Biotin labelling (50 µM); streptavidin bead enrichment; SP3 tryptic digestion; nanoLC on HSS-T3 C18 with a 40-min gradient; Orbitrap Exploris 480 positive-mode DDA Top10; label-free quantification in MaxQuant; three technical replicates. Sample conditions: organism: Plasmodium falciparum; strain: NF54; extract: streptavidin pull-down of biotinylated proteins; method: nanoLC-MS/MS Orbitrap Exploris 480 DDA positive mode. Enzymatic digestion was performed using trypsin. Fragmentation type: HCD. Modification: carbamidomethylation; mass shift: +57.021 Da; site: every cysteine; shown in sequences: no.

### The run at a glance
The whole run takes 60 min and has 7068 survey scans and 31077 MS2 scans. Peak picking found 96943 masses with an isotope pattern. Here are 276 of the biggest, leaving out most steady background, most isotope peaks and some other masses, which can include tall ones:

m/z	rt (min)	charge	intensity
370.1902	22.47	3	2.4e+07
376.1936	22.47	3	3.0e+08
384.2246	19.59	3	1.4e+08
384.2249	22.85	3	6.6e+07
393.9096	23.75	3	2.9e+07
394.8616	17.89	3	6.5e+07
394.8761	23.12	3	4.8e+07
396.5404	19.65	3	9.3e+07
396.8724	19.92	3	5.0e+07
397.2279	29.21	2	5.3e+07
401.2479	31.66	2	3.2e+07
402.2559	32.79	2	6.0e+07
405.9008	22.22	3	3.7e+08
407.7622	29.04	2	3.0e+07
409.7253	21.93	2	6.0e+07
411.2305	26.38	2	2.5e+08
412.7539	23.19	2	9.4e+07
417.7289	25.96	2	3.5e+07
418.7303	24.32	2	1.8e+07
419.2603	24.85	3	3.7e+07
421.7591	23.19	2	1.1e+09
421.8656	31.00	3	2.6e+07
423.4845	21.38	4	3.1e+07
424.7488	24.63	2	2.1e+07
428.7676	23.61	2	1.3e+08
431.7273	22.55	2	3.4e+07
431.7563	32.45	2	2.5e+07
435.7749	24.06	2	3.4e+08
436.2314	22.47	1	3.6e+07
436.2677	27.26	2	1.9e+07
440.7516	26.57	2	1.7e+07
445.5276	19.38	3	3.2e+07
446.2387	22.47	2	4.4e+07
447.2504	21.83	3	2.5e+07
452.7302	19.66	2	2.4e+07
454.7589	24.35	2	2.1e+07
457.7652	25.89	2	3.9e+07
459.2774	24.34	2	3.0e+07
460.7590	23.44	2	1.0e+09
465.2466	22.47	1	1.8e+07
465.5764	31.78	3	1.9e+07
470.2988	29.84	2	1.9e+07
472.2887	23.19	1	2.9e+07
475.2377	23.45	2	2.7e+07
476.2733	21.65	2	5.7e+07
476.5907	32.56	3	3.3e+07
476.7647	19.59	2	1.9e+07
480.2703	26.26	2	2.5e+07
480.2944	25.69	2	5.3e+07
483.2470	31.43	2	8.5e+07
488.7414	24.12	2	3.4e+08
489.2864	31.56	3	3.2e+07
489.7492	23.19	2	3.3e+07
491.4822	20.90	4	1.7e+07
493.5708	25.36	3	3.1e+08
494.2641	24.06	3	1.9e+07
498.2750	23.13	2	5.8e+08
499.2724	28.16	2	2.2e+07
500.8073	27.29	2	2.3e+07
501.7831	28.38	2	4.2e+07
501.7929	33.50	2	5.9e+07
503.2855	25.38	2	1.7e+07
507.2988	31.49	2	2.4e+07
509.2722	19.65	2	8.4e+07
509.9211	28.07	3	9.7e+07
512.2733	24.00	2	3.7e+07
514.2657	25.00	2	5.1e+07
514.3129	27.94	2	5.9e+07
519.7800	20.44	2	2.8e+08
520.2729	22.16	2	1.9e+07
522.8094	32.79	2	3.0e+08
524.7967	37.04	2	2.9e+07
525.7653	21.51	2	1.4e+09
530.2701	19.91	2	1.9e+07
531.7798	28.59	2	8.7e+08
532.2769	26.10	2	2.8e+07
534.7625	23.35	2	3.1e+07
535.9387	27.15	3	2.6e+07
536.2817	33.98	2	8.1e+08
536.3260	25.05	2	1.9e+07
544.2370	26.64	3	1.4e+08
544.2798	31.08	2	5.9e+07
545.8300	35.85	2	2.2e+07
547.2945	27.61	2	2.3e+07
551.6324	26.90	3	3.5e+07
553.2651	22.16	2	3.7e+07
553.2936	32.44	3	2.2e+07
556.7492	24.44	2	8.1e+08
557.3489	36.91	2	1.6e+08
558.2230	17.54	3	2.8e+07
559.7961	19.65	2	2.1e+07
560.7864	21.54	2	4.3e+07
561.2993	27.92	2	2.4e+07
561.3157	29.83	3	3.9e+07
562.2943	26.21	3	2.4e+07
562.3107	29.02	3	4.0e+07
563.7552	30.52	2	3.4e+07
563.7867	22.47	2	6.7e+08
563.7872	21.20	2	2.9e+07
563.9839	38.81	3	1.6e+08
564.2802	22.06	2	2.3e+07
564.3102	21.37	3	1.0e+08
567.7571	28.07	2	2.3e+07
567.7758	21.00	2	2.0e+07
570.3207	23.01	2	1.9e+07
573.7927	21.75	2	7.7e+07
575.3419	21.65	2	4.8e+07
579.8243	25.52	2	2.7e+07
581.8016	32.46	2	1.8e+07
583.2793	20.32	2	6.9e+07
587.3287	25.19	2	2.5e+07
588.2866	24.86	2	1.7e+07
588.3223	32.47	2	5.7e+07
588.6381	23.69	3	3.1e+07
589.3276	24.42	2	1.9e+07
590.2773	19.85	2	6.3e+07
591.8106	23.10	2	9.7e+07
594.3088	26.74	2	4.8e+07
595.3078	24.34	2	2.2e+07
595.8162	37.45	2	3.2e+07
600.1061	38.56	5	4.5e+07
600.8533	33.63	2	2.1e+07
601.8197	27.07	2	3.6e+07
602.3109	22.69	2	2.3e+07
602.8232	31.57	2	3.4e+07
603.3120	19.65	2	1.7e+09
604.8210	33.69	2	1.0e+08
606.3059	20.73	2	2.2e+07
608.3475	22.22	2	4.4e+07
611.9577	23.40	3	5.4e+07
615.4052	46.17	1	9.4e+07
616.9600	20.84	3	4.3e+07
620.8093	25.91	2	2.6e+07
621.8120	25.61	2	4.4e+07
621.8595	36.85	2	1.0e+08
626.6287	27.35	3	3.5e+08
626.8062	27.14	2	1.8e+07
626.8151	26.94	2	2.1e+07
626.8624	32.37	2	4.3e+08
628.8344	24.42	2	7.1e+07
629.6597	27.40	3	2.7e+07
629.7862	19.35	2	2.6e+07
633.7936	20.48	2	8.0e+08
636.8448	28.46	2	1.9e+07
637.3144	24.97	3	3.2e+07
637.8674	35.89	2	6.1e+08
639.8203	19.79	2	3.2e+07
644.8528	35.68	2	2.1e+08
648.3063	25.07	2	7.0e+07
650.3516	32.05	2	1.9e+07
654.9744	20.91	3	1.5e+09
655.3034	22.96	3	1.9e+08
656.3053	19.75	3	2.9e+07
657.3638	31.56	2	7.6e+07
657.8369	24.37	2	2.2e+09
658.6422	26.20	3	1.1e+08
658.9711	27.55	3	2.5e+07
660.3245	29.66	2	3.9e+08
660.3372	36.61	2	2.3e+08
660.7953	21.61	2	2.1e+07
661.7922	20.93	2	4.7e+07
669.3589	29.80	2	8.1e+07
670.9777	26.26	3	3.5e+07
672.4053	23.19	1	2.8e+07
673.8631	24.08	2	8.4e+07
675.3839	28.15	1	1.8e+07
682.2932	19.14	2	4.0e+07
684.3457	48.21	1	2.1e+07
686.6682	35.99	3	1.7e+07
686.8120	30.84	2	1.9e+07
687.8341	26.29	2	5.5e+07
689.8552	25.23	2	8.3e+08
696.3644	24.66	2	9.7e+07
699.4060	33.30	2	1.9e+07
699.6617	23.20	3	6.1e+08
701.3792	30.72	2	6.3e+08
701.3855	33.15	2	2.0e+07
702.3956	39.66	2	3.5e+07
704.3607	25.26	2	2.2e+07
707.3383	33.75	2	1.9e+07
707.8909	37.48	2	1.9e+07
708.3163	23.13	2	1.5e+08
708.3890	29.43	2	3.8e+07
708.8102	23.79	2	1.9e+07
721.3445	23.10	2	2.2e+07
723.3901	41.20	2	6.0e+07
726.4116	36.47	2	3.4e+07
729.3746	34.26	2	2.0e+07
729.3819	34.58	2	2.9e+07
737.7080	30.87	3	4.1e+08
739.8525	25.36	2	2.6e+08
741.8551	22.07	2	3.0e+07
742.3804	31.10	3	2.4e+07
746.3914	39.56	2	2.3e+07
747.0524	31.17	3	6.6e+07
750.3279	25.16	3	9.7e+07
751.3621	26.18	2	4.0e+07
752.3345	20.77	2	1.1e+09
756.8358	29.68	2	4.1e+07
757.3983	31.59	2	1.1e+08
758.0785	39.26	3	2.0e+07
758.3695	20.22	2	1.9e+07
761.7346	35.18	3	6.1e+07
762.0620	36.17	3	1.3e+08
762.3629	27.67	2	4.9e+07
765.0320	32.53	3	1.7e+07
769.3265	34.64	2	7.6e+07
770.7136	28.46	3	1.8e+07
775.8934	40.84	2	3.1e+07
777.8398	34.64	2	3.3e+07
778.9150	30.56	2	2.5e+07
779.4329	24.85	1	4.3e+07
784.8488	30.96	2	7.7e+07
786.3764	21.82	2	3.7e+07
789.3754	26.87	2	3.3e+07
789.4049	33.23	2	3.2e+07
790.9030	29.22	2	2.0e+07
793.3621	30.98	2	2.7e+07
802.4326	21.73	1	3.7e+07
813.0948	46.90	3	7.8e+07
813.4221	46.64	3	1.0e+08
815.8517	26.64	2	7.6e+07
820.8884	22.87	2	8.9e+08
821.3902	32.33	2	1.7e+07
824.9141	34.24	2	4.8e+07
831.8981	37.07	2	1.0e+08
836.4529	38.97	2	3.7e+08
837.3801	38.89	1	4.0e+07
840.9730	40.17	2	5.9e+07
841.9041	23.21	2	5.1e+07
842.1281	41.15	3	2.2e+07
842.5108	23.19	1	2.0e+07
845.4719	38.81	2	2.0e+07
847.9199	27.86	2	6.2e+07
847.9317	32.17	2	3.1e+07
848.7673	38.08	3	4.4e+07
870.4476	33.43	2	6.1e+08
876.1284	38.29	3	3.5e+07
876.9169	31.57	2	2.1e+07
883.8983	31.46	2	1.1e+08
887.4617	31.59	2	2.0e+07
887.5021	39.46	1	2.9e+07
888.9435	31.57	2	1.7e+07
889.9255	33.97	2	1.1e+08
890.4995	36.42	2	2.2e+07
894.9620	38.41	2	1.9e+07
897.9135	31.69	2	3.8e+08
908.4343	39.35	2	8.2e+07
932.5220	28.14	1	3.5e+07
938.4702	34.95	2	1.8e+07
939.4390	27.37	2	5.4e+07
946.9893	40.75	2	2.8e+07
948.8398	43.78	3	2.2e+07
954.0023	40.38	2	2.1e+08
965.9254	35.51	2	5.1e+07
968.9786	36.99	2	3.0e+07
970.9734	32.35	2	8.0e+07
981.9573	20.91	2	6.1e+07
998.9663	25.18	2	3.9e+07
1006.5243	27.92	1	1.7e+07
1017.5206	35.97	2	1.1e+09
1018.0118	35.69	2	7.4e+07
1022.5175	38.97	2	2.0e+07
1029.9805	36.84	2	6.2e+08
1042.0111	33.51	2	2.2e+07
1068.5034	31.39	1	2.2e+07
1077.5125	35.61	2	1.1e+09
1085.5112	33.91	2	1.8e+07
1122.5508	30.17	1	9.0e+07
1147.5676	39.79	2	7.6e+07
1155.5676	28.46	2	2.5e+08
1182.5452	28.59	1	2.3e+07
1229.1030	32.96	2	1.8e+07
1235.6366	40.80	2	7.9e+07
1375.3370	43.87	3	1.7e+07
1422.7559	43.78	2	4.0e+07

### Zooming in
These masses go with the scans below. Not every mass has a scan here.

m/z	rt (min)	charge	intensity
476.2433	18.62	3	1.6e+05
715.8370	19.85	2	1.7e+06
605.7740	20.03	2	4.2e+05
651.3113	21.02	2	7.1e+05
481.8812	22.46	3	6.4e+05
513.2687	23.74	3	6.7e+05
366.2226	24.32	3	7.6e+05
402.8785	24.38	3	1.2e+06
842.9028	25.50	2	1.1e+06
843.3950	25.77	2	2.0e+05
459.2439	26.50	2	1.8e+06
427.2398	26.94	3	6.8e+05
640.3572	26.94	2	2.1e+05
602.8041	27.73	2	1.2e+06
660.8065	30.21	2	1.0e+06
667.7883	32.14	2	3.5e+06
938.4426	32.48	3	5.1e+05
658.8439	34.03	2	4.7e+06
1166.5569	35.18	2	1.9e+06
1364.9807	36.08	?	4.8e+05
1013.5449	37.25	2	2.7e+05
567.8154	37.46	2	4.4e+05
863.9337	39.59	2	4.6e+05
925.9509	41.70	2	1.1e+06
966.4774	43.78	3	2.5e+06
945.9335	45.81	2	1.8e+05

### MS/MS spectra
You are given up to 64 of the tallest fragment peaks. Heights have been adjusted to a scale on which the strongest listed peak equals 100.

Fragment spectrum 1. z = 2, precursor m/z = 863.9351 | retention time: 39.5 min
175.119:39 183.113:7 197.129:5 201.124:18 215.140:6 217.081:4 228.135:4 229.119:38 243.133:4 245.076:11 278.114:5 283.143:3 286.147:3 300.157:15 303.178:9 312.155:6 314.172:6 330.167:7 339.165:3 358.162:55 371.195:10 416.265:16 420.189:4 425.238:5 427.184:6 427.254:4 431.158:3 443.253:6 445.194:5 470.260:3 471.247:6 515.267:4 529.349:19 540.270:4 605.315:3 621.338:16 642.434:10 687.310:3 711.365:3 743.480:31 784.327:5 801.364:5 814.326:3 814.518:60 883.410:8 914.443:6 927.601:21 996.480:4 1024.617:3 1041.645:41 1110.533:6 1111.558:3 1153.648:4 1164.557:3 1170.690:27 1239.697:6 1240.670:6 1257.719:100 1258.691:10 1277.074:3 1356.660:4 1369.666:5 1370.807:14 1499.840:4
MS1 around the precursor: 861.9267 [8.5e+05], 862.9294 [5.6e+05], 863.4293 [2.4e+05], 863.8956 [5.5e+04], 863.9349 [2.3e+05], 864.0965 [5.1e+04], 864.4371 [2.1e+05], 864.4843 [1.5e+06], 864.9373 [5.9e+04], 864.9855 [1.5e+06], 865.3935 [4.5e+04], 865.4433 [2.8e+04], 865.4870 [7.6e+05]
Top hit: ADLAVFNLYDDIETK
Posterior probability: 65%
What each peak is: 300.16 is b3, 371.20 is b4, 470.26 is b5, 605.32 is y5, 883.41 is y7, 996.48 is y8, 1110.53 is y9, 1356.66 is y11

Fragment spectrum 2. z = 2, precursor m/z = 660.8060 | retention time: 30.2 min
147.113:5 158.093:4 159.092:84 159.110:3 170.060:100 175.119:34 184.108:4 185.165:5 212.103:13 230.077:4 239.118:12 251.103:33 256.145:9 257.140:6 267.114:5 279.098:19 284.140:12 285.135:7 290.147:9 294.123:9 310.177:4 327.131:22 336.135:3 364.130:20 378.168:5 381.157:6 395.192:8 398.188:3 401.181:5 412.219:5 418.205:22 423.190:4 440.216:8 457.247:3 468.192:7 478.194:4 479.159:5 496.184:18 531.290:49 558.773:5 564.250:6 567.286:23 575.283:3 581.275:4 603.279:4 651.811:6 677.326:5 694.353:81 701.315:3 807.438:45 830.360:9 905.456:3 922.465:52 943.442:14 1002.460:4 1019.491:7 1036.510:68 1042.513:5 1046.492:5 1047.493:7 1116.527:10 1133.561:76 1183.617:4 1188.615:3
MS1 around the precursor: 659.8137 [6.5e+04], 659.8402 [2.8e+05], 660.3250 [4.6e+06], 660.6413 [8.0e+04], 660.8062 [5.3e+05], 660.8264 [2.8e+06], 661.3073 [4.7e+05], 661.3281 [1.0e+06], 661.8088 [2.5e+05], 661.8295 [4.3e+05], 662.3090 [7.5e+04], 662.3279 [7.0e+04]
Top hit: DYVIEEDFYK
Posterior probability: 90%
What each peak is: 147.11 is y1, 251.10 is a2, 279.10 is b2, 310.18 is y2, 378.17 is b3, 440.22 is y3-NH3, 457.25 is y3, 701.32 is y5, 830.36 is y6, 943.44 is y7, 1042.51 is y8
Further peaks fit a co-eluting peptide: WPNDLYLQDR/2 at m/z 660.32, with 175.12 is y1, 284.14 is b2, 290.15 is y2, 418.21 is y3, 531.29 is y4, 694.35 is y5, 807.44 is y6, 922.47 is y7, 1036.51 is y8, 1133.56 is y9

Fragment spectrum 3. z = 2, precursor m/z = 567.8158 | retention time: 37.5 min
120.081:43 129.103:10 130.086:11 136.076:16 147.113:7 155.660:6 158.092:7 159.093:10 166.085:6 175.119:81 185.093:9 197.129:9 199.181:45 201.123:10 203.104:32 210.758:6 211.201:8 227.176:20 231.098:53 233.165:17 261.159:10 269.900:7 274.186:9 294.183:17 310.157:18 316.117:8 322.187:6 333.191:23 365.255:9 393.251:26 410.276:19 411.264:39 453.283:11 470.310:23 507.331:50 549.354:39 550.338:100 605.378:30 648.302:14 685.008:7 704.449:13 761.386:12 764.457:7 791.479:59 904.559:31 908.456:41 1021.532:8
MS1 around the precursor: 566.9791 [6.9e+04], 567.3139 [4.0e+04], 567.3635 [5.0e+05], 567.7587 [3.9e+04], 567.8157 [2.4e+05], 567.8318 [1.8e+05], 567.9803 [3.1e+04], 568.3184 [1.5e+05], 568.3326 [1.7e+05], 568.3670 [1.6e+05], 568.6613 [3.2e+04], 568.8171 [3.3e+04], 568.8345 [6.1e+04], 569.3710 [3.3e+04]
Top hit: ILFIDAEWK
Posterior probability: 99%
What each peak is: 120.08 is immonium F, 129.10 is y1-H2O, 130.09 is y1-NH3, 147.11 is y1, 159.09 is immonium W, 199.18 is a2, 227.18 is b2, 316.12 is internal DAE, 333.19 is y2, 648.30 is y5, 761.39 is y6, 908.46 is y7, 1021.53 is y8

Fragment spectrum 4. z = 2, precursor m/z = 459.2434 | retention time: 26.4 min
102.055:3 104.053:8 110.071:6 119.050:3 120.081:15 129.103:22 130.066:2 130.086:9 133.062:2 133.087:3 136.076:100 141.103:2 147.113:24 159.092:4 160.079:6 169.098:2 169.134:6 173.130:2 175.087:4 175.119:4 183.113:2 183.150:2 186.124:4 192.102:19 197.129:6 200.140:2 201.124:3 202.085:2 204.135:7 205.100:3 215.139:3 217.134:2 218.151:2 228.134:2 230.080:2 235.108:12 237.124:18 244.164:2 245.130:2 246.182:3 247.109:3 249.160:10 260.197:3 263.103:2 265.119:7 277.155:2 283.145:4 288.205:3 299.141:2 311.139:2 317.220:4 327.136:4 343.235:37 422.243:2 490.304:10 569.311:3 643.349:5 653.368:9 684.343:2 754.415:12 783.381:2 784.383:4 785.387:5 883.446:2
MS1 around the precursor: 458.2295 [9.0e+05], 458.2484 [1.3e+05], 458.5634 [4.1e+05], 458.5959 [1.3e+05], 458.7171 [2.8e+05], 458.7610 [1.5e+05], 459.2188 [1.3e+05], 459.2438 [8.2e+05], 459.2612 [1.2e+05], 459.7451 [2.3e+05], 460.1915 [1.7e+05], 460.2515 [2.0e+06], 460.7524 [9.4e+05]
Top hit: YTYFPVK
Posterior probability: 99%
What each peak is: 120.08 is immonium F, 129.10 is y1-H2O, 130.09 is y1-NH3, 136.08 is immonium Y, 147.11 is y1, 169.13 is internal PV-CO, 197.13 is internal PV, 217.13 is internal FP-CO, 237.12 is a2, 245.13 is internal FP, 246.18 is y2, 247.11 is b2-H2O, 265.12 is b2, 283.15 is internal YF-CO, 311.14 is internal YF, 343.24 is y3, 490.30 is y4, 653.37 is y5, 754.42 is y6

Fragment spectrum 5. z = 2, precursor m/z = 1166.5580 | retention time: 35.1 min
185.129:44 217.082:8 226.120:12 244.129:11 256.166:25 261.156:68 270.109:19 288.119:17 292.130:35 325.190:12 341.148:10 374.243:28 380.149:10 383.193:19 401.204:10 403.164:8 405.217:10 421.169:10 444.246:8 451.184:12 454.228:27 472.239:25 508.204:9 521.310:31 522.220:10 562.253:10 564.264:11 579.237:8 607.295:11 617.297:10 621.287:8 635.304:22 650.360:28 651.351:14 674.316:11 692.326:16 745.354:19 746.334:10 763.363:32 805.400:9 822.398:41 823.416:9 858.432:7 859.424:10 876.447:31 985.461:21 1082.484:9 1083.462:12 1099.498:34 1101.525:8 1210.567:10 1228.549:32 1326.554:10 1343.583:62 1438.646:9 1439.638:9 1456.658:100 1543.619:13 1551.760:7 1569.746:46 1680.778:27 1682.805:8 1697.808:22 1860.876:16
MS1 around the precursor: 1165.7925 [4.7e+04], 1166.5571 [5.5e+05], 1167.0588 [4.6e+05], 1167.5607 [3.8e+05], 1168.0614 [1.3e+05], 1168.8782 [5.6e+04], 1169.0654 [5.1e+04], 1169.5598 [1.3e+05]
Top hit: ALASEYQILDENYGDEFINK
Posterior probability: 99%
What each peak is: 185.13 is b2, 217.08 is internal SE, 244.13 is y2-NH3, 256.17 is b3, 261.16 is y2, 270.11 is internal ASE-H2O, 288.12 is internal ASE, 292.13 is internal YQ, 325.19 is b4-H2O, 374.24 is y3, 380.15 is internal SEY, 401.20 is internal LASE, 403.16 is internal EYQ-H2O, 405.22 is internal YQI, 421.17 is internal EYQ, 444.25 is a5, 451.18 is internal ASEY, 454.23 is b5-H2O, 472.24 is b5, 508.20 is internal SEYQ, 521.31 is y4, 617.30 is b6-H2O, 635.30 is b6, 650.36 is y5, 745.35 is b7-H2O, 746.33 is b7-NH3, 763.36 is b7, 822.40 is y7, 858.43 is b8-H2O, 859.42 is b8-NH3, 876.45 is b8, 985.46 is y8, 1082.48 is y9-NH3, 1099.50 is y9, 1228.55 is y10, 1326.55 is y11-NH3, 1343.58 is y11, 1438.65 is y12-H2O, 1439.64 is y12-NH3, 1456.66 is y12, 1569.75 is y13, 1680.78 is y14-NH3, 1697.81 is y14, 1860.88 is y15

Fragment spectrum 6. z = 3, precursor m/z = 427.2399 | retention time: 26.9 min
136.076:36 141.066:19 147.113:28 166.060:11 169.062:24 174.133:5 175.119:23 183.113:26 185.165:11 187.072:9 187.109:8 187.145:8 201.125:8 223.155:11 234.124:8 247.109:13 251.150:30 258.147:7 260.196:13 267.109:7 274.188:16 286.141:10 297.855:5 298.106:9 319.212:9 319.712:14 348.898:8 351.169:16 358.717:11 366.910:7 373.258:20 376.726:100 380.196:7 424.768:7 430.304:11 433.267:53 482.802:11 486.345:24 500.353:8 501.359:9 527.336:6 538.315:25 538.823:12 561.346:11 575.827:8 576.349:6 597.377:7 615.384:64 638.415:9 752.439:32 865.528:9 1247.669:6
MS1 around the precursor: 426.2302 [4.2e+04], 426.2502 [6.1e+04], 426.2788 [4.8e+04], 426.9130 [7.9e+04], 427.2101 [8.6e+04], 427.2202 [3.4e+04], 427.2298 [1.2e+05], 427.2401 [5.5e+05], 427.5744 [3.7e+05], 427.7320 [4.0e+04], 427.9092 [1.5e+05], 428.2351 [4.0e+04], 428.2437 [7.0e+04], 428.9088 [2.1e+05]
Top hit: EGEVLHELVVR
Posterior probability: 99%
What each peak is: 169.06 is b2-H2O, 175.12 is y1, 187.07 is b2, 223.16 is internal LH-CO, 251.15 is internal LH, 267.11 is internal HE, 274.19 is y2, 286.14 is internal GEV, 298.11 is b3-H2O, 373.26 is y3, 376.73 is y6²⁺, 380.20 is internal LHE, 433.27 is y7²⁺, 482.80 is y8²⁺, 486.35 is y4, 538.32 is y9-H2O²⁺, 597.38 is y5-H2O, 615.38 is y5, 752.44 is y6, 865.53 is y7

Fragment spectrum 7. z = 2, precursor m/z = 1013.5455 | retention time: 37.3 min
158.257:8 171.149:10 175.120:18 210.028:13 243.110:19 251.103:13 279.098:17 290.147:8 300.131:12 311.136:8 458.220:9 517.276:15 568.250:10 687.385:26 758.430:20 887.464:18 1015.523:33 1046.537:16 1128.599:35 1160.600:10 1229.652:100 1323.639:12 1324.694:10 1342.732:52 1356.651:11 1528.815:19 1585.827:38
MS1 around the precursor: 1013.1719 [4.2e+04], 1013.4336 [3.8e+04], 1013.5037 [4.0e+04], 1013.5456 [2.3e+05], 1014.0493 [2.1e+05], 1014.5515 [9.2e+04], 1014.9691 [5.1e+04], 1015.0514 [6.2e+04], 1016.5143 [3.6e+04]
Top hit: VVNQGWITLQEAGINLDR
Posterior probability: 99%
What each peak is: 171.15 is a2, 175.12 is y1, 243.11 is internal NQ, 290.15 is y2, 300.13 is internal NQG, 517.28 is y4, 687.39 is y6, 758.43 is y7, 887.46 is y8, 1015.52 is y9, 1128.60 is y10, 1229.65 is y11, 1342.73 is y12, 1528.82 is y13, 1585.83 is y14

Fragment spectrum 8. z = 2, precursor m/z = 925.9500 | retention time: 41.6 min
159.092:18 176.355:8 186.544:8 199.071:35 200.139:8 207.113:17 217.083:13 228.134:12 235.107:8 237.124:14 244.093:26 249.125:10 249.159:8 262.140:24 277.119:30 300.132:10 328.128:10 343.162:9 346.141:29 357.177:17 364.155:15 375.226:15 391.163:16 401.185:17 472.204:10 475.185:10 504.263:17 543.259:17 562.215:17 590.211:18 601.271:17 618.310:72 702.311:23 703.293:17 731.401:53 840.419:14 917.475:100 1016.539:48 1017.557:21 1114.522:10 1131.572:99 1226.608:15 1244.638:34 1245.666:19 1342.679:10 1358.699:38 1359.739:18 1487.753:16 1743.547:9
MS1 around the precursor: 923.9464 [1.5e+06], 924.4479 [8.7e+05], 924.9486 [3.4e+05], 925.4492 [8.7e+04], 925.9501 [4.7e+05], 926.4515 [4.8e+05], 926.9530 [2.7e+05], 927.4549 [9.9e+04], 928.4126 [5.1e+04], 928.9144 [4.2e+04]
Top hit: ESFENLDVWINEIDK
Posterior probability: 99%
What each peak is: 159.09 is immonium W, 199.07 is b2-H2O, 200.14 is internal NL-CO, 207.11 is internal SF-CO, 217.08 is b2, 228.13 is internal NL, 235.11 is internal SF, 244.09 is internal EN, 249.13 is internal FE-CO, 262.14 is y2, 277.12 is internal FE, 343.16 is internal NLD, 346.14 is b3-H2O, 357.18 is internal ENL, 364.16 is b3, 375.23 is y3, 391.16 is internal FEN, 401.19 is internal DVW, 472.20 is internal ENLD, 475.19 is b4-H2O, 504.26 is y4, 543.26 is internal WINE, 590.21 is b5-NH3, 618.31 is y5, 702.31 is b6-H2O, 703.29 is b6-NH3, 731.40 is y6, 917.48 is y7, 1016.54 is y8, 1131.57 is y9, 1358.70 is y11, 1487.75 is y12

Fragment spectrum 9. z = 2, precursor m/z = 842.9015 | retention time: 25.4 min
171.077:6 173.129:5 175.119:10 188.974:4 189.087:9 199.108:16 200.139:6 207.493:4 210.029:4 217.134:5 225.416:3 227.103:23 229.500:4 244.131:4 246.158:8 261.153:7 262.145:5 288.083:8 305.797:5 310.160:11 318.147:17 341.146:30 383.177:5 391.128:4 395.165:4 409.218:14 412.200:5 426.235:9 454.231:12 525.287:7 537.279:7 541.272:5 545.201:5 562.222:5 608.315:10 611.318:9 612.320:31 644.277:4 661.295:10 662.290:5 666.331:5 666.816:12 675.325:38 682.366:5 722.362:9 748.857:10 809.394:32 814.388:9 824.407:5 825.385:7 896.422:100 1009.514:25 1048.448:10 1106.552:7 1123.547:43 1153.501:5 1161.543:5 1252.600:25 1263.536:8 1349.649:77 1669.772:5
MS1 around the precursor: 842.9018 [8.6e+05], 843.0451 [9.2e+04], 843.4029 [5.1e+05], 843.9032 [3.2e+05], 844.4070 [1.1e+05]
Top hit: TSFPENLSSNAQYAR
Posterior probability: 99%
What each peak is: 171.08 is b2-H2O, 175.12 is y1, 189.09 is b2, 199.11 is internal PE-CO, 227.10 is internal PE, 246.16 is y2, 318.15 is b3-H2O, 341.15 is internal PEN, 409.22 is y3, 454.23 is internal PENL, 537.28 is y4, 608.32 is y5, 666.33 is y12-H2O²⁺, 666.82 is y12-NH3²⁺, 675.33 is y12²⁺, 722.36 is y6, 748.86 is y13²⁺, 809.39 is y7, 896.42 is y8, 1009.51 is y9, 1123.55 is y10, 1252.60 is y11, 1349.65 is y12

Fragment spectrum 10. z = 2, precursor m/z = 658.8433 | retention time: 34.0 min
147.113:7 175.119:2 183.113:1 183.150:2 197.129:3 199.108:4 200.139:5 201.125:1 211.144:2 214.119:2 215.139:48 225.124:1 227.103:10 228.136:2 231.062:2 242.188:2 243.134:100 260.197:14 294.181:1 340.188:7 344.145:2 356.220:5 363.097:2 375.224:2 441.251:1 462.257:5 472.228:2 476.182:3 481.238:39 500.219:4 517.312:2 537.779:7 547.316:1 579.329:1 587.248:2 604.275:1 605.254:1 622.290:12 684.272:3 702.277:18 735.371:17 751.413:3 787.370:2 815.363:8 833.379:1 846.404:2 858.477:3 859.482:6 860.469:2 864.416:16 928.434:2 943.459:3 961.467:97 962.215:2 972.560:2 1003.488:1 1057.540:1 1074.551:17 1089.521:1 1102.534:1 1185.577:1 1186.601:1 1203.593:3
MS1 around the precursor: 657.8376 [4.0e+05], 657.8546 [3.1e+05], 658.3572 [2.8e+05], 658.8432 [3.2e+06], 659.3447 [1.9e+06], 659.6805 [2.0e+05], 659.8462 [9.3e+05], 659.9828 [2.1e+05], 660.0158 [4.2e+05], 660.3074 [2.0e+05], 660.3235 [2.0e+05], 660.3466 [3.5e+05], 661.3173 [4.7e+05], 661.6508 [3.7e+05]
Top hit: LELPELCSDLK
Posterior probability: 99%
What each peak is: 147.11 is y1, 183.15 is internal LP-CO, 199.11 is internal PE-CO, 211.14 is internal LP, 215.14 is a2, 225.12 is b2-H2O, 227.10 is internal PE, 242.19 is y2-H2O, 243.13 is b2, 260.20 is y2, 340.19 is internal ELP, 356.22 is b3, 363.10 is internal CSD, 375.22 is y3, 462.26 is y4, 472.23 is y8-H2O²⁺, 476.18 is internal LCSD, 481.24 is y8²⁺, 500.22 is internal PELC, 537.78 is y9²⁺, 587.25 is internal PELCS, 604.28 is y5-H2O, 622.29 is y5, 702.28 is internal PELCSD, 735.37 is y6, 846.40 is y7-H2O, 864.42 is y7, 943.46 is y8-H2O, 961.47 is y8, 1074.55 is y9, 1185.58 is y10-H2O, 1203.59 is y10

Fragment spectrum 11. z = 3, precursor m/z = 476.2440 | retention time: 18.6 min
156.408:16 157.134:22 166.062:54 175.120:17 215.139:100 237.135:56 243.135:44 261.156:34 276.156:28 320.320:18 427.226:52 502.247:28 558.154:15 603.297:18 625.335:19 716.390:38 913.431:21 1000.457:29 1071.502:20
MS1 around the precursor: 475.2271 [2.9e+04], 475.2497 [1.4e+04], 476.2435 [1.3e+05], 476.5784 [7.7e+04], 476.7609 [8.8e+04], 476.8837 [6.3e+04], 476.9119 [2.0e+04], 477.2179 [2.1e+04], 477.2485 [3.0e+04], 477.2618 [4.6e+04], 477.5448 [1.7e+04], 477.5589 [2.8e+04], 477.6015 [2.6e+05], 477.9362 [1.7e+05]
Top hit: LEIASCQNHLNK
Posterior probability: 99%
What each peak is: 215.14 is a2, 243.14 is b2, 261.16 is y2, 625.34 is y5, 913.43 is y7, 1000.46 is y8, 1071.50 is y9

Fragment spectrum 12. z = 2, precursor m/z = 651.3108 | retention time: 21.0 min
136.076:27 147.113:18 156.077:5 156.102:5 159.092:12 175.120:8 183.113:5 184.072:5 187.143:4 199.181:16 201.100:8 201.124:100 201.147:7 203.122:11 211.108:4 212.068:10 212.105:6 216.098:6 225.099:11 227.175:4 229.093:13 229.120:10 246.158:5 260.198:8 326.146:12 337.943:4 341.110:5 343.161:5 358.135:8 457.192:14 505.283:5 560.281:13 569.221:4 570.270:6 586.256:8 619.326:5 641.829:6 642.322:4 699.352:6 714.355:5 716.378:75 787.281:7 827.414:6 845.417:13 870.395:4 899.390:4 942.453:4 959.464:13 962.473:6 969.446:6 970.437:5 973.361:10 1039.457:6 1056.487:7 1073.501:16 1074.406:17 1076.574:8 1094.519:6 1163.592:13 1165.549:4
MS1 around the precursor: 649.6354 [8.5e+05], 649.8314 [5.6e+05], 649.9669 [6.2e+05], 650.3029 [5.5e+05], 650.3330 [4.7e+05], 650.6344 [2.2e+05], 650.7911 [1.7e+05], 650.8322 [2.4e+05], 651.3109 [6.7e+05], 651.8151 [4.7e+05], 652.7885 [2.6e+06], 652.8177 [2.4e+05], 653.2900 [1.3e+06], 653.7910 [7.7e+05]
Top hit: DINNEPNNMIK
Posterior probability: 99%
What each peak is: 147.11 is y1, 201.10 is internal NN-CO, 201.12 is a2, 211.11 is b2-H2O, 212.11 is internal PN, 229.09 is internal NN, 229.12 is b2, 260.20 is y2, 326.15 is internal PNN, 343.16 is b3, 358.14 is internal NNE, 505.28 is y4, 569.22 is b5-NH3, 570.27 is internal PNNMI, 586.26 is b5, 619.33 is y5, 699.35 is y6-NH3, 716.38 is y6, 827.41 is y7-H2O, 845.42 is y7, 942.45 is y8-NH3, 959.46 is y8, 1056.49 is y9-NH3, 1073.50 is y9

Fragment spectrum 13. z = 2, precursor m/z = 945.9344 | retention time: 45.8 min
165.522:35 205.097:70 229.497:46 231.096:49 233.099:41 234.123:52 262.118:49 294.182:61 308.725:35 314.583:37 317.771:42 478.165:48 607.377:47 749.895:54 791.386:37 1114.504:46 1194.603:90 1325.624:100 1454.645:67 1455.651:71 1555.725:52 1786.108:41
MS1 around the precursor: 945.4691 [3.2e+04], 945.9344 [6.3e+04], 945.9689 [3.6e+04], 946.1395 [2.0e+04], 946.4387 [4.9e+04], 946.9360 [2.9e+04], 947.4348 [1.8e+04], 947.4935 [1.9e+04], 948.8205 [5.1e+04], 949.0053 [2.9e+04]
Top hit: FGMTEMDDDIESLLFK
Posterior probability: 90%
What each peak is: 205.10 is b2, 231.10 is internal TE, 294.18 is y2, 607.38 is y5, 1194.60 is y10, 1325.62 is y11, 1454.65 is y12, 1455.65 is y12 iso1, 1555.73 is y13

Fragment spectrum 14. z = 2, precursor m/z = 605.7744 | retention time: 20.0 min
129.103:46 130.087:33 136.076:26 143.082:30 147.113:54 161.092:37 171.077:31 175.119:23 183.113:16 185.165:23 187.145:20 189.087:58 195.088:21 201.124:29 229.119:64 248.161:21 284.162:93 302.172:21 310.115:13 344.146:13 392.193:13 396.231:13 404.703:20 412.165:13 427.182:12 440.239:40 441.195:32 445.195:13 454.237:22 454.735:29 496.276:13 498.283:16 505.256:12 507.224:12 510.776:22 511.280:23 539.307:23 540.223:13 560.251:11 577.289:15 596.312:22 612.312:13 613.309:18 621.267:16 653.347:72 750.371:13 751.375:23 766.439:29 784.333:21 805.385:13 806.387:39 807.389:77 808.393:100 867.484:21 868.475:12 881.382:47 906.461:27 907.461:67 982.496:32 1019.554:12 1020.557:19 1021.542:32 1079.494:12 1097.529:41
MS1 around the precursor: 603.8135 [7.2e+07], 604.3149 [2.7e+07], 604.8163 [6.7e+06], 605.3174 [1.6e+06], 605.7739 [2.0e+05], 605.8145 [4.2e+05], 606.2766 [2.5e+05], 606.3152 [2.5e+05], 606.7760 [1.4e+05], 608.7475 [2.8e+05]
Top hit: IDTPYNDNMK
Posterior probability: 99%
What each peak is: 129.10 is y1-H2O, 130.09 is y1-NH3, 136.08 is immonium Y, 147.11 is y1, 201.12 is a2, 229.12 is b2, 302.17 is a3, 392.19 is y3, 441.20 is y7²⁺, 507.22 is y4, 540.22 is y9-H2O²⁺, 621.27 is y5, 784.33 is y6, 881.38 is y7

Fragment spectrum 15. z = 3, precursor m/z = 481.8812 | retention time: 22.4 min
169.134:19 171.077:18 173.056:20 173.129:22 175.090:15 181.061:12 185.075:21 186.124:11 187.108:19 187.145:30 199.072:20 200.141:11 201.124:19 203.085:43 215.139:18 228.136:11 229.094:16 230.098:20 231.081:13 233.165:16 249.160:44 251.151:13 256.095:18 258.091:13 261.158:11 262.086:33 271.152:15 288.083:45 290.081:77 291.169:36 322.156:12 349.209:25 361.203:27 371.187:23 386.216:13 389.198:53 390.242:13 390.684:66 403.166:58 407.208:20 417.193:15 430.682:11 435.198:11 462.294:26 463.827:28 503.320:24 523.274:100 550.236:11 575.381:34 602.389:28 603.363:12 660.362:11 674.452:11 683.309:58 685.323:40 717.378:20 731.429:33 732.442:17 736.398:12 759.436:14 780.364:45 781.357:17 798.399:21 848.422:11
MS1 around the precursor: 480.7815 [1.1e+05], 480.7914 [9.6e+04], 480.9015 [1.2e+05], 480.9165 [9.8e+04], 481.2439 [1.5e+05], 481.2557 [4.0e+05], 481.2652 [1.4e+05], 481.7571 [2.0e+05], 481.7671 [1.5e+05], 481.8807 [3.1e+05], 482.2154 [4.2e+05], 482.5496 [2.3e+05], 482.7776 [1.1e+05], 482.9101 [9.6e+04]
Top hit: CELFNPCGGRPH
Posterior probability: 99%
What each peak is: 262.09 is a2, 271.15 is internal GGR, 290.08 is b2, 390.68 is y7²⁺, 403.17 is b3, 523.27 is y5, 550.24 is b4, 683.31 is y6, 780.36 is y7

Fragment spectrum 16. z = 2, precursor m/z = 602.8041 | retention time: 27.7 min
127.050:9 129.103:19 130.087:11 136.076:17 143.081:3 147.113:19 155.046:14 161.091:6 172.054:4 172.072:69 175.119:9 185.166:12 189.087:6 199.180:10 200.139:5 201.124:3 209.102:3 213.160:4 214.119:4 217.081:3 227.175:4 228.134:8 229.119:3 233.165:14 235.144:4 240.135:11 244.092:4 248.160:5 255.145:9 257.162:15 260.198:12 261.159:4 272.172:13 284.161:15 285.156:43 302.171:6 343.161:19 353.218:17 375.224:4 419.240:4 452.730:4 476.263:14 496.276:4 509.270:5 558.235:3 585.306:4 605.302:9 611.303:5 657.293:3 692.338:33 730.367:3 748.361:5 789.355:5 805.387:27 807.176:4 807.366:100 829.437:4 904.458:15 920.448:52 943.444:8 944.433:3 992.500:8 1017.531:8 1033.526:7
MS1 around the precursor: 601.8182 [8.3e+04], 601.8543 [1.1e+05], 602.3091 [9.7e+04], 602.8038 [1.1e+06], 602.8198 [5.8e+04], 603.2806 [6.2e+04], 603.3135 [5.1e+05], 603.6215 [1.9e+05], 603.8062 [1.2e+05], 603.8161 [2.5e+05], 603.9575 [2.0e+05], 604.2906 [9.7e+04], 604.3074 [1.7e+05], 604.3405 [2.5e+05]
Top hit: GNLIDSEGFPR
Posterior probability: 99%
What each peak is: 155.05 is b2-NH3, 172.07 is b2, 175.12 is y1, 189.09 is internal SE-CO, 199.18 is internal LI-CO, 200.14 is internal NL-CO, 201.12 is internal ID-CO, 217.08 is internal SE, 227.18 is internal LI, 228.13 is internal NL, 229.12 is internal ID, 255.15 is y2-NH3, 257.16 is a3, 272.17 is y2, 285.16 is b3, 419.24 is y3, 476.26 is y4, 605.30 is y5, 692.34 is y6, 789.36 is y7-H2O, 807.37 is y7, 920.45 is y8, 1033.53 is y9

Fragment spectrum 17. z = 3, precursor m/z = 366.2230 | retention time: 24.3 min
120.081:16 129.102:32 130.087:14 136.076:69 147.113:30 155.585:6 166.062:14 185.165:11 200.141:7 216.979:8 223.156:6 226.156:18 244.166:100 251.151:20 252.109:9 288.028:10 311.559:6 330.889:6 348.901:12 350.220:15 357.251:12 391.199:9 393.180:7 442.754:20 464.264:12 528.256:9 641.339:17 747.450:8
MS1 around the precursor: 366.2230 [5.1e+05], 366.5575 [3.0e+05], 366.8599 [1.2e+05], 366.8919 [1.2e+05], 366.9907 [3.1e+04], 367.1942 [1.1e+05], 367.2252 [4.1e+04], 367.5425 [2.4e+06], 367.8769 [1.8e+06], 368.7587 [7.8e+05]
Top hit: VIHNLYIPK
Posterior probability: 99%
What each peak is: 129.10 is y1-H2O, 130.09 is y1-NH3, 136.08 is immonium Y, 147.11 is y1, 185.17 is a2, 223.16 is internal IH-CO, 226.16 is y2-H2O, 244.17 is y2, 251.15 is internal IH, 252.11 is internal HN, 350.22 is b3, 357.25 is y3, 391.20 is internal NLY, 442.75 is y7²⁺, 464.26 is b4, 528.26 is internal HNLY, 747.45 is y6

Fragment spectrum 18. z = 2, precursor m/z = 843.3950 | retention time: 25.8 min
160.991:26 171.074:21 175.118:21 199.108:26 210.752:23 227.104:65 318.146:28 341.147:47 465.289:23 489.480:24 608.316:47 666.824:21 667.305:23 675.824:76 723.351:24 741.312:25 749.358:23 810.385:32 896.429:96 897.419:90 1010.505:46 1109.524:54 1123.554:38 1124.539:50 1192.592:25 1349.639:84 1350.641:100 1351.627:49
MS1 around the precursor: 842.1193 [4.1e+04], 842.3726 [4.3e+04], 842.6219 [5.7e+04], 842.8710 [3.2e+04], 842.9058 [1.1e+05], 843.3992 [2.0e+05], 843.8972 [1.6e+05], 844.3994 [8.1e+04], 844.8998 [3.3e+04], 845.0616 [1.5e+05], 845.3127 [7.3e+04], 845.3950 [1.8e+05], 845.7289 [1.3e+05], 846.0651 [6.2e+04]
Relative to scan 9, this peptide measures about 0.99 Da heavier. Recurring here: scan 9's y1 and y5. Shifted by that mass: scan 9's y6 to 723.35, y7 to 810.39, y8 to 897.42, y9 to 1010.51, y10 to 1124.54.
Top hit: TSFPENLSSN[+0.9840]AQYAR
Posterior probability: 98%
What each peak is: 171.07 is b2-H2O, 175.12 is y1, 199.11 is internal PE-CO, 227.10 is internal PE, 318.15 is b3-H2O, 341.15 is internal PEN, 608.32 is y5, 666.82 is y12-H2O²⁺, 667.31 is y12-NH3²⁺, 675.82 is y12²⁺, 723.35 is y6, 749.36 is y13²⁺, 810.39 is y7, 897.42 is y8, 1010.51 is y9, 1124.54 is y10, 1350.64 is y12

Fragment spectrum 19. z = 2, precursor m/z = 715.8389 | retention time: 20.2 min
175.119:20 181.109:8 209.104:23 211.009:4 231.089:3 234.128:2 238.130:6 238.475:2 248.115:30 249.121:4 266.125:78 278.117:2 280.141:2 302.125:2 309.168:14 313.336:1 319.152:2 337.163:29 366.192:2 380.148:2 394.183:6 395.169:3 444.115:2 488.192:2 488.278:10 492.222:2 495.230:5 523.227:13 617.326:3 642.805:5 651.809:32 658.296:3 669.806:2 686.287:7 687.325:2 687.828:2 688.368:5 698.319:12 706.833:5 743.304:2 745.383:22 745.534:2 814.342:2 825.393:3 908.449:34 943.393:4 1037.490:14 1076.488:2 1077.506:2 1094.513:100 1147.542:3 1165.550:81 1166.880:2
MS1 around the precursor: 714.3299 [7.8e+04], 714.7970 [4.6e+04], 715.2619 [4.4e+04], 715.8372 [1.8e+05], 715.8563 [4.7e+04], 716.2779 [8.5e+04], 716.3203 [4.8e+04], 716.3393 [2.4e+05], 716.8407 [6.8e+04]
Top hit: no reliable match

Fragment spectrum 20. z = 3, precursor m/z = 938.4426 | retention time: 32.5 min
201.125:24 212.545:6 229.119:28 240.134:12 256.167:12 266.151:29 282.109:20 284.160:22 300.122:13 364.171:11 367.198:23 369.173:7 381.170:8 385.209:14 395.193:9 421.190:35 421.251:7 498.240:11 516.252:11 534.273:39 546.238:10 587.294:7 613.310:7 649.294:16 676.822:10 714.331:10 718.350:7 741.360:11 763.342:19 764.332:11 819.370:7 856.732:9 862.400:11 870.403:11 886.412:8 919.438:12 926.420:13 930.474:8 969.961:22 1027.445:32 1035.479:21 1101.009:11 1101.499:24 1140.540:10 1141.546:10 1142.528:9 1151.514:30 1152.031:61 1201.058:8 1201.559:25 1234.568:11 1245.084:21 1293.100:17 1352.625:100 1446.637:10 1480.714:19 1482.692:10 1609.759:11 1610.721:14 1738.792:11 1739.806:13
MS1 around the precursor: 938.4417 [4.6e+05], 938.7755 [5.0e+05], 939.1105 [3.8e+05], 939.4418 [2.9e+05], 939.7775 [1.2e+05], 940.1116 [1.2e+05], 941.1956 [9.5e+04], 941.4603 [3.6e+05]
Top hit: IDPSVTMMTVEEKPDITYNDIGGCK
Posterior probability: 99%
What each peak is: 201.13 is a2, 229.12 is b2, 266.15 is internal PSV-H2O, 282.11 is internal DPS-H2O, 284.16 is internal PSV, 300.12 is internal DPS, 364.17 is y3, 385.21 is internal PSVT, 395.19 is b4-H2O, 421.19 is y4, 516.25 is internal PSVTM, 534.27 is y5, 613.31 is b6, 649.29 is y6, 676.82 is y12²⁺, 763.34 is y7, 862.40 is y23³⁺, 919.44 is y16²⁺, 926.42 is y8, 969.96 is y17²⁺, 1027.45 is y9, 1035.48 is y18²⁺, 1101.01 is y19²⁺, 1140.54 is y10, 1141.55 is y10 iso1, 1142.53 is y20-H2O²⁺, 1151.51 is y20²⁺, 1201.06 is y21²⁺, 1245.08 is b23-H2O²⁺, 1293.10 is y23²⁺, 1352.63 is y12, 1480.71 is y13, 1609.76 is y14, 1738.79 is y15, 1739.81 is y15 iso1

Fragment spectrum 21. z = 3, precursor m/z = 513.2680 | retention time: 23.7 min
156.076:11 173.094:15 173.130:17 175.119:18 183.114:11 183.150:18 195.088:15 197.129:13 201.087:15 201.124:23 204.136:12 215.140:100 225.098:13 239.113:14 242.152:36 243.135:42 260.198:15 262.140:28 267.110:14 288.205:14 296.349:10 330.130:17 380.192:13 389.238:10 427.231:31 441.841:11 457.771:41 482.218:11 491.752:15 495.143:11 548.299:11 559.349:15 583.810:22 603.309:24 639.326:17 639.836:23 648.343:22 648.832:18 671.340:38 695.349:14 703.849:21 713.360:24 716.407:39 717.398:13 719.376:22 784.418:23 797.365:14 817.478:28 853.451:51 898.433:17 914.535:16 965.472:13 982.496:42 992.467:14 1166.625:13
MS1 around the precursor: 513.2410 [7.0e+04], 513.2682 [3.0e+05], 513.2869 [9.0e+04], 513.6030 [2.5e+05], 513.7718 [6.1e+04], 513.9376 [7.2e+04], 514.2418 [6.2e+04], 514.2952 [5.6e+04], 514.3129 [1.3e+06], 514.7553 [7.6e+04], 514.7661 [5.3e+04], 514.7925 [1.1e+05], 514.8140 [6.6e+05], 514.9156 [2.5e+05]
Top hit: IEEAIEHINNLDK
Posterior probability: 99%
What each peak is: 173.09 is internal EA-CO, 201.09 is internal EA, 215.14 is a2, 239.11 is internal EH-CO, 243.14 is b2, 262.14 is y2, 267.11 is internal EH, 330.13 is internal EEA, 380.19 is internal IEH, 427.23 is y7²⁺, 491.75 is y8²⁺, 548.30 is y9²⁺, 583.81 is y10²⁺, 603.31 is y5, 639.33 is y11-H2O²⁺, 648.34 is y11²⁺, 703.85 is y12-H2O²⁺, 716.41 is y6, 853.45 is y7, 965.47 is y8-NH3, 982.50 is y8, 1166.63 is y10

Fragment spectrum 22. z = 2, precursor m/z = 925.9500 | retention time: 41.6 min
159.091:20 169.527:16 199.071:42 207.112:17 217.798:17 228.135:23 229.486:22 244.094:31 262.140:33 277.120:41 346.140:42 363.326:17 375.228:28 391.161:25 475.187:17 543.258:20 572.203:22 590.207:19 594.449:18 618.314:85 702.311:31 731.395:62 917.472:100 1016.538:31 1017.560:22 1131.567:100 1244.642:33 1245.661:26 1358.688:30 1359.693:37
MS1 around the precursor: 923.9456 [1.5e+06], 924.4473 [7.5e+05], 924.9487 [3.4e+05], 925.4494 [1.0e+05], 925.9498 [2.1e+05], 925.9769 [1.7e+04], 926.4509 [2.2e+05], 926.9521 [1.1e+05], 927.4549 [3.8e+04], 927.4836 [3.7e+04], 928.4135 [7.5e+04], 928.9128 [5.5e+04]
The same precursor as scan 8 and at about the same time. The peaks in common include scan 8's y2, y3, y5, y6, y7, y8, y9 and y11.
Top hit: ESFENLDVWINEIDK
Posterior probability: 99%
What each peak is: 159.09 is immonium W, 199.07 is b2-H2O, 228.14 is internal NL, 244.09 is internal EN, 262.14 is y2, 277.12 is internal FE, 346.14 is b3-H2O, 375.23 is y3, 391.16 is internal FEN, 475.19 is b4-H2O, 543.26 is internal WINE, 590.21 is b5-NH3, 618.31 is y5, 702.31 is b6-H2O, 731.40 is y6, 917.47 is y7, 1016.54 is y8, 1131.57 is y9, 1244.64 is y10, 1358.69 is y11, 1359.69 is y11 iso1

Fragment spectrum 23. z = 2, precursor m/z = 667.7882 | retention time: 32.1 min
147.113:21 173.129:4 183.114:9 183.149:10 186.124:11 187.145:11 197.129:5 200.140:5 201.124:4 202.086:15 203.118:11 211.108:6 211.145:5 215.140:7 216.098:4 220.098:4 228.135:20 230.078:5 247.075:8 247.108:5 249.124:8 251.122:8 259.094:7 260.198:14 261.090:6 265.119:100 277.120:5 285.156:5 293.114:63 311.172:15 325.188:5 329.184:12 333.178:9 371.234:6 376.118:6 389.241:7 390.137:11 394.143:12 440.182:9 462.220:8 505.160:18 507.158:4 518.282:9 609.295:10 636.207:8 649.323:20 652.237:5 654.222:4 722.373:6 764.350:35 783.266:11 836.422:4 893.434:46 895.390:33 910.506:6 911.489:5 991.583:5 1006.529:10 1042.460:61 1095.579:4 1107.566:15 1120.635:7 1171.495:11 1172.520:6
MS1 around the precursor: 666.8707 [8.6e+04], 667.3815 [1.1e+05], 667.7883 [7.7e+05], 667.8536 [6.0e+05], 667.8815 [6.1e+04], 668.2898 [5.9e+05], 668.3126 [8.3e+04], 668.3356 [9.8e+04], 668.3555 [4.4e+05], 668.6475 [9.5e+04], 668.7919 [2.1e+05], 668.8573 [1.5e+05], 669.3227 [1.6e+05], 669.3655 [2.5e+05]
Top hit: YEFMDMEEIK
Posterior probability: 99%
What each peak is: 147.11 is y1, 247.08 is internal MD, 249.12 is internal EF-CO, 259.09 is internal EE, 260.20 is y2, 261.09 is internal ME, 265.12 is a2, 277.12 is internal EF, 293.11 is b2, 376.12 is internal DME, 389.24 is y3, 394.14 is internal FMD, 440.18 is b3, 505.16 is internal DMEE, 507.16 is internal MDME, 518.28 is y4, 649.32 is y5, 764.35 is y6, 895.39 is y7, 1042.46 is y8, 1171.50 is y9
Further peaks fit a co-eluting peptide: LNTIGNLFEGEK/2 at m/z 667.85, with 228.14 is b2, 329.18 is b3, 333.18 is y3, 462.22 is y4, 722.37 is y6, 836.42 is y7, 893.43 is y8, 1006.53 is y9, 1107.57 is y10

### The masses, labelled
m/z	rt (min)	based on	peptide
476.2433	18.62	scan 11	LEIASCQNHLNK
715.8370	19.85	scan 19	unassigned
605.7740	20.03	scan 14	IDTPYNDNMK
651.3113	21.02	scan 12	DINNEPNNMIK
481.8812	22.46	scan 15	CELFNPCGGRPH
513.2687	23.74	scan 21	IEEAIEHINNLDK
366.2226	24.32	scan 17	VIHNLYIPK
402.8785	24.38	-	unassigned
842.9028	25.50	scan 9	TSFPENLSSNAQYAR
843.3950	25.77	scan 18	TSFPENLSSN[+0.9840]AQYAR
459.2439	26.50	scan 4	YTYFPVK
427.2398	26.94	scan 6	EGEVLHELVVR
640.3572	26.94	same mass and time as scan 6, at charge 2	EGEVLHELVVR
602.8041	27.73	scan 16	GNLIDSEGFPR
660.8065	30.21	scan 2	DYVIEEDFYK
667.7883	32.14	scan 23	YEFMDMEEIK
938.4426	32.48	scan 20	IDPSVTMMTVEEKPDITYNDIGGCK
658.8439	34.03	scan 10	LELPELCSDLK
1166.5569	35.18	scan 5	ALASEYQILDENYGDEFINK
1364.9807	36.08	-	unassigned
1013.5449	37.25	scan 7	VVNQGWITLQEAGINLDR
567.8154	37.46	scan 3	ILFIDAEWK
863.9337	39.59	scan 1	ADLAVFNLYDDIETK (uncertain)
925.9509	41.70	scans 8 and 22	ESFENLDVWINEIDK
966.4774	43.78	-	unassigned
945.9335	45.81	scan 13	FGMTEMDDDIESLLFK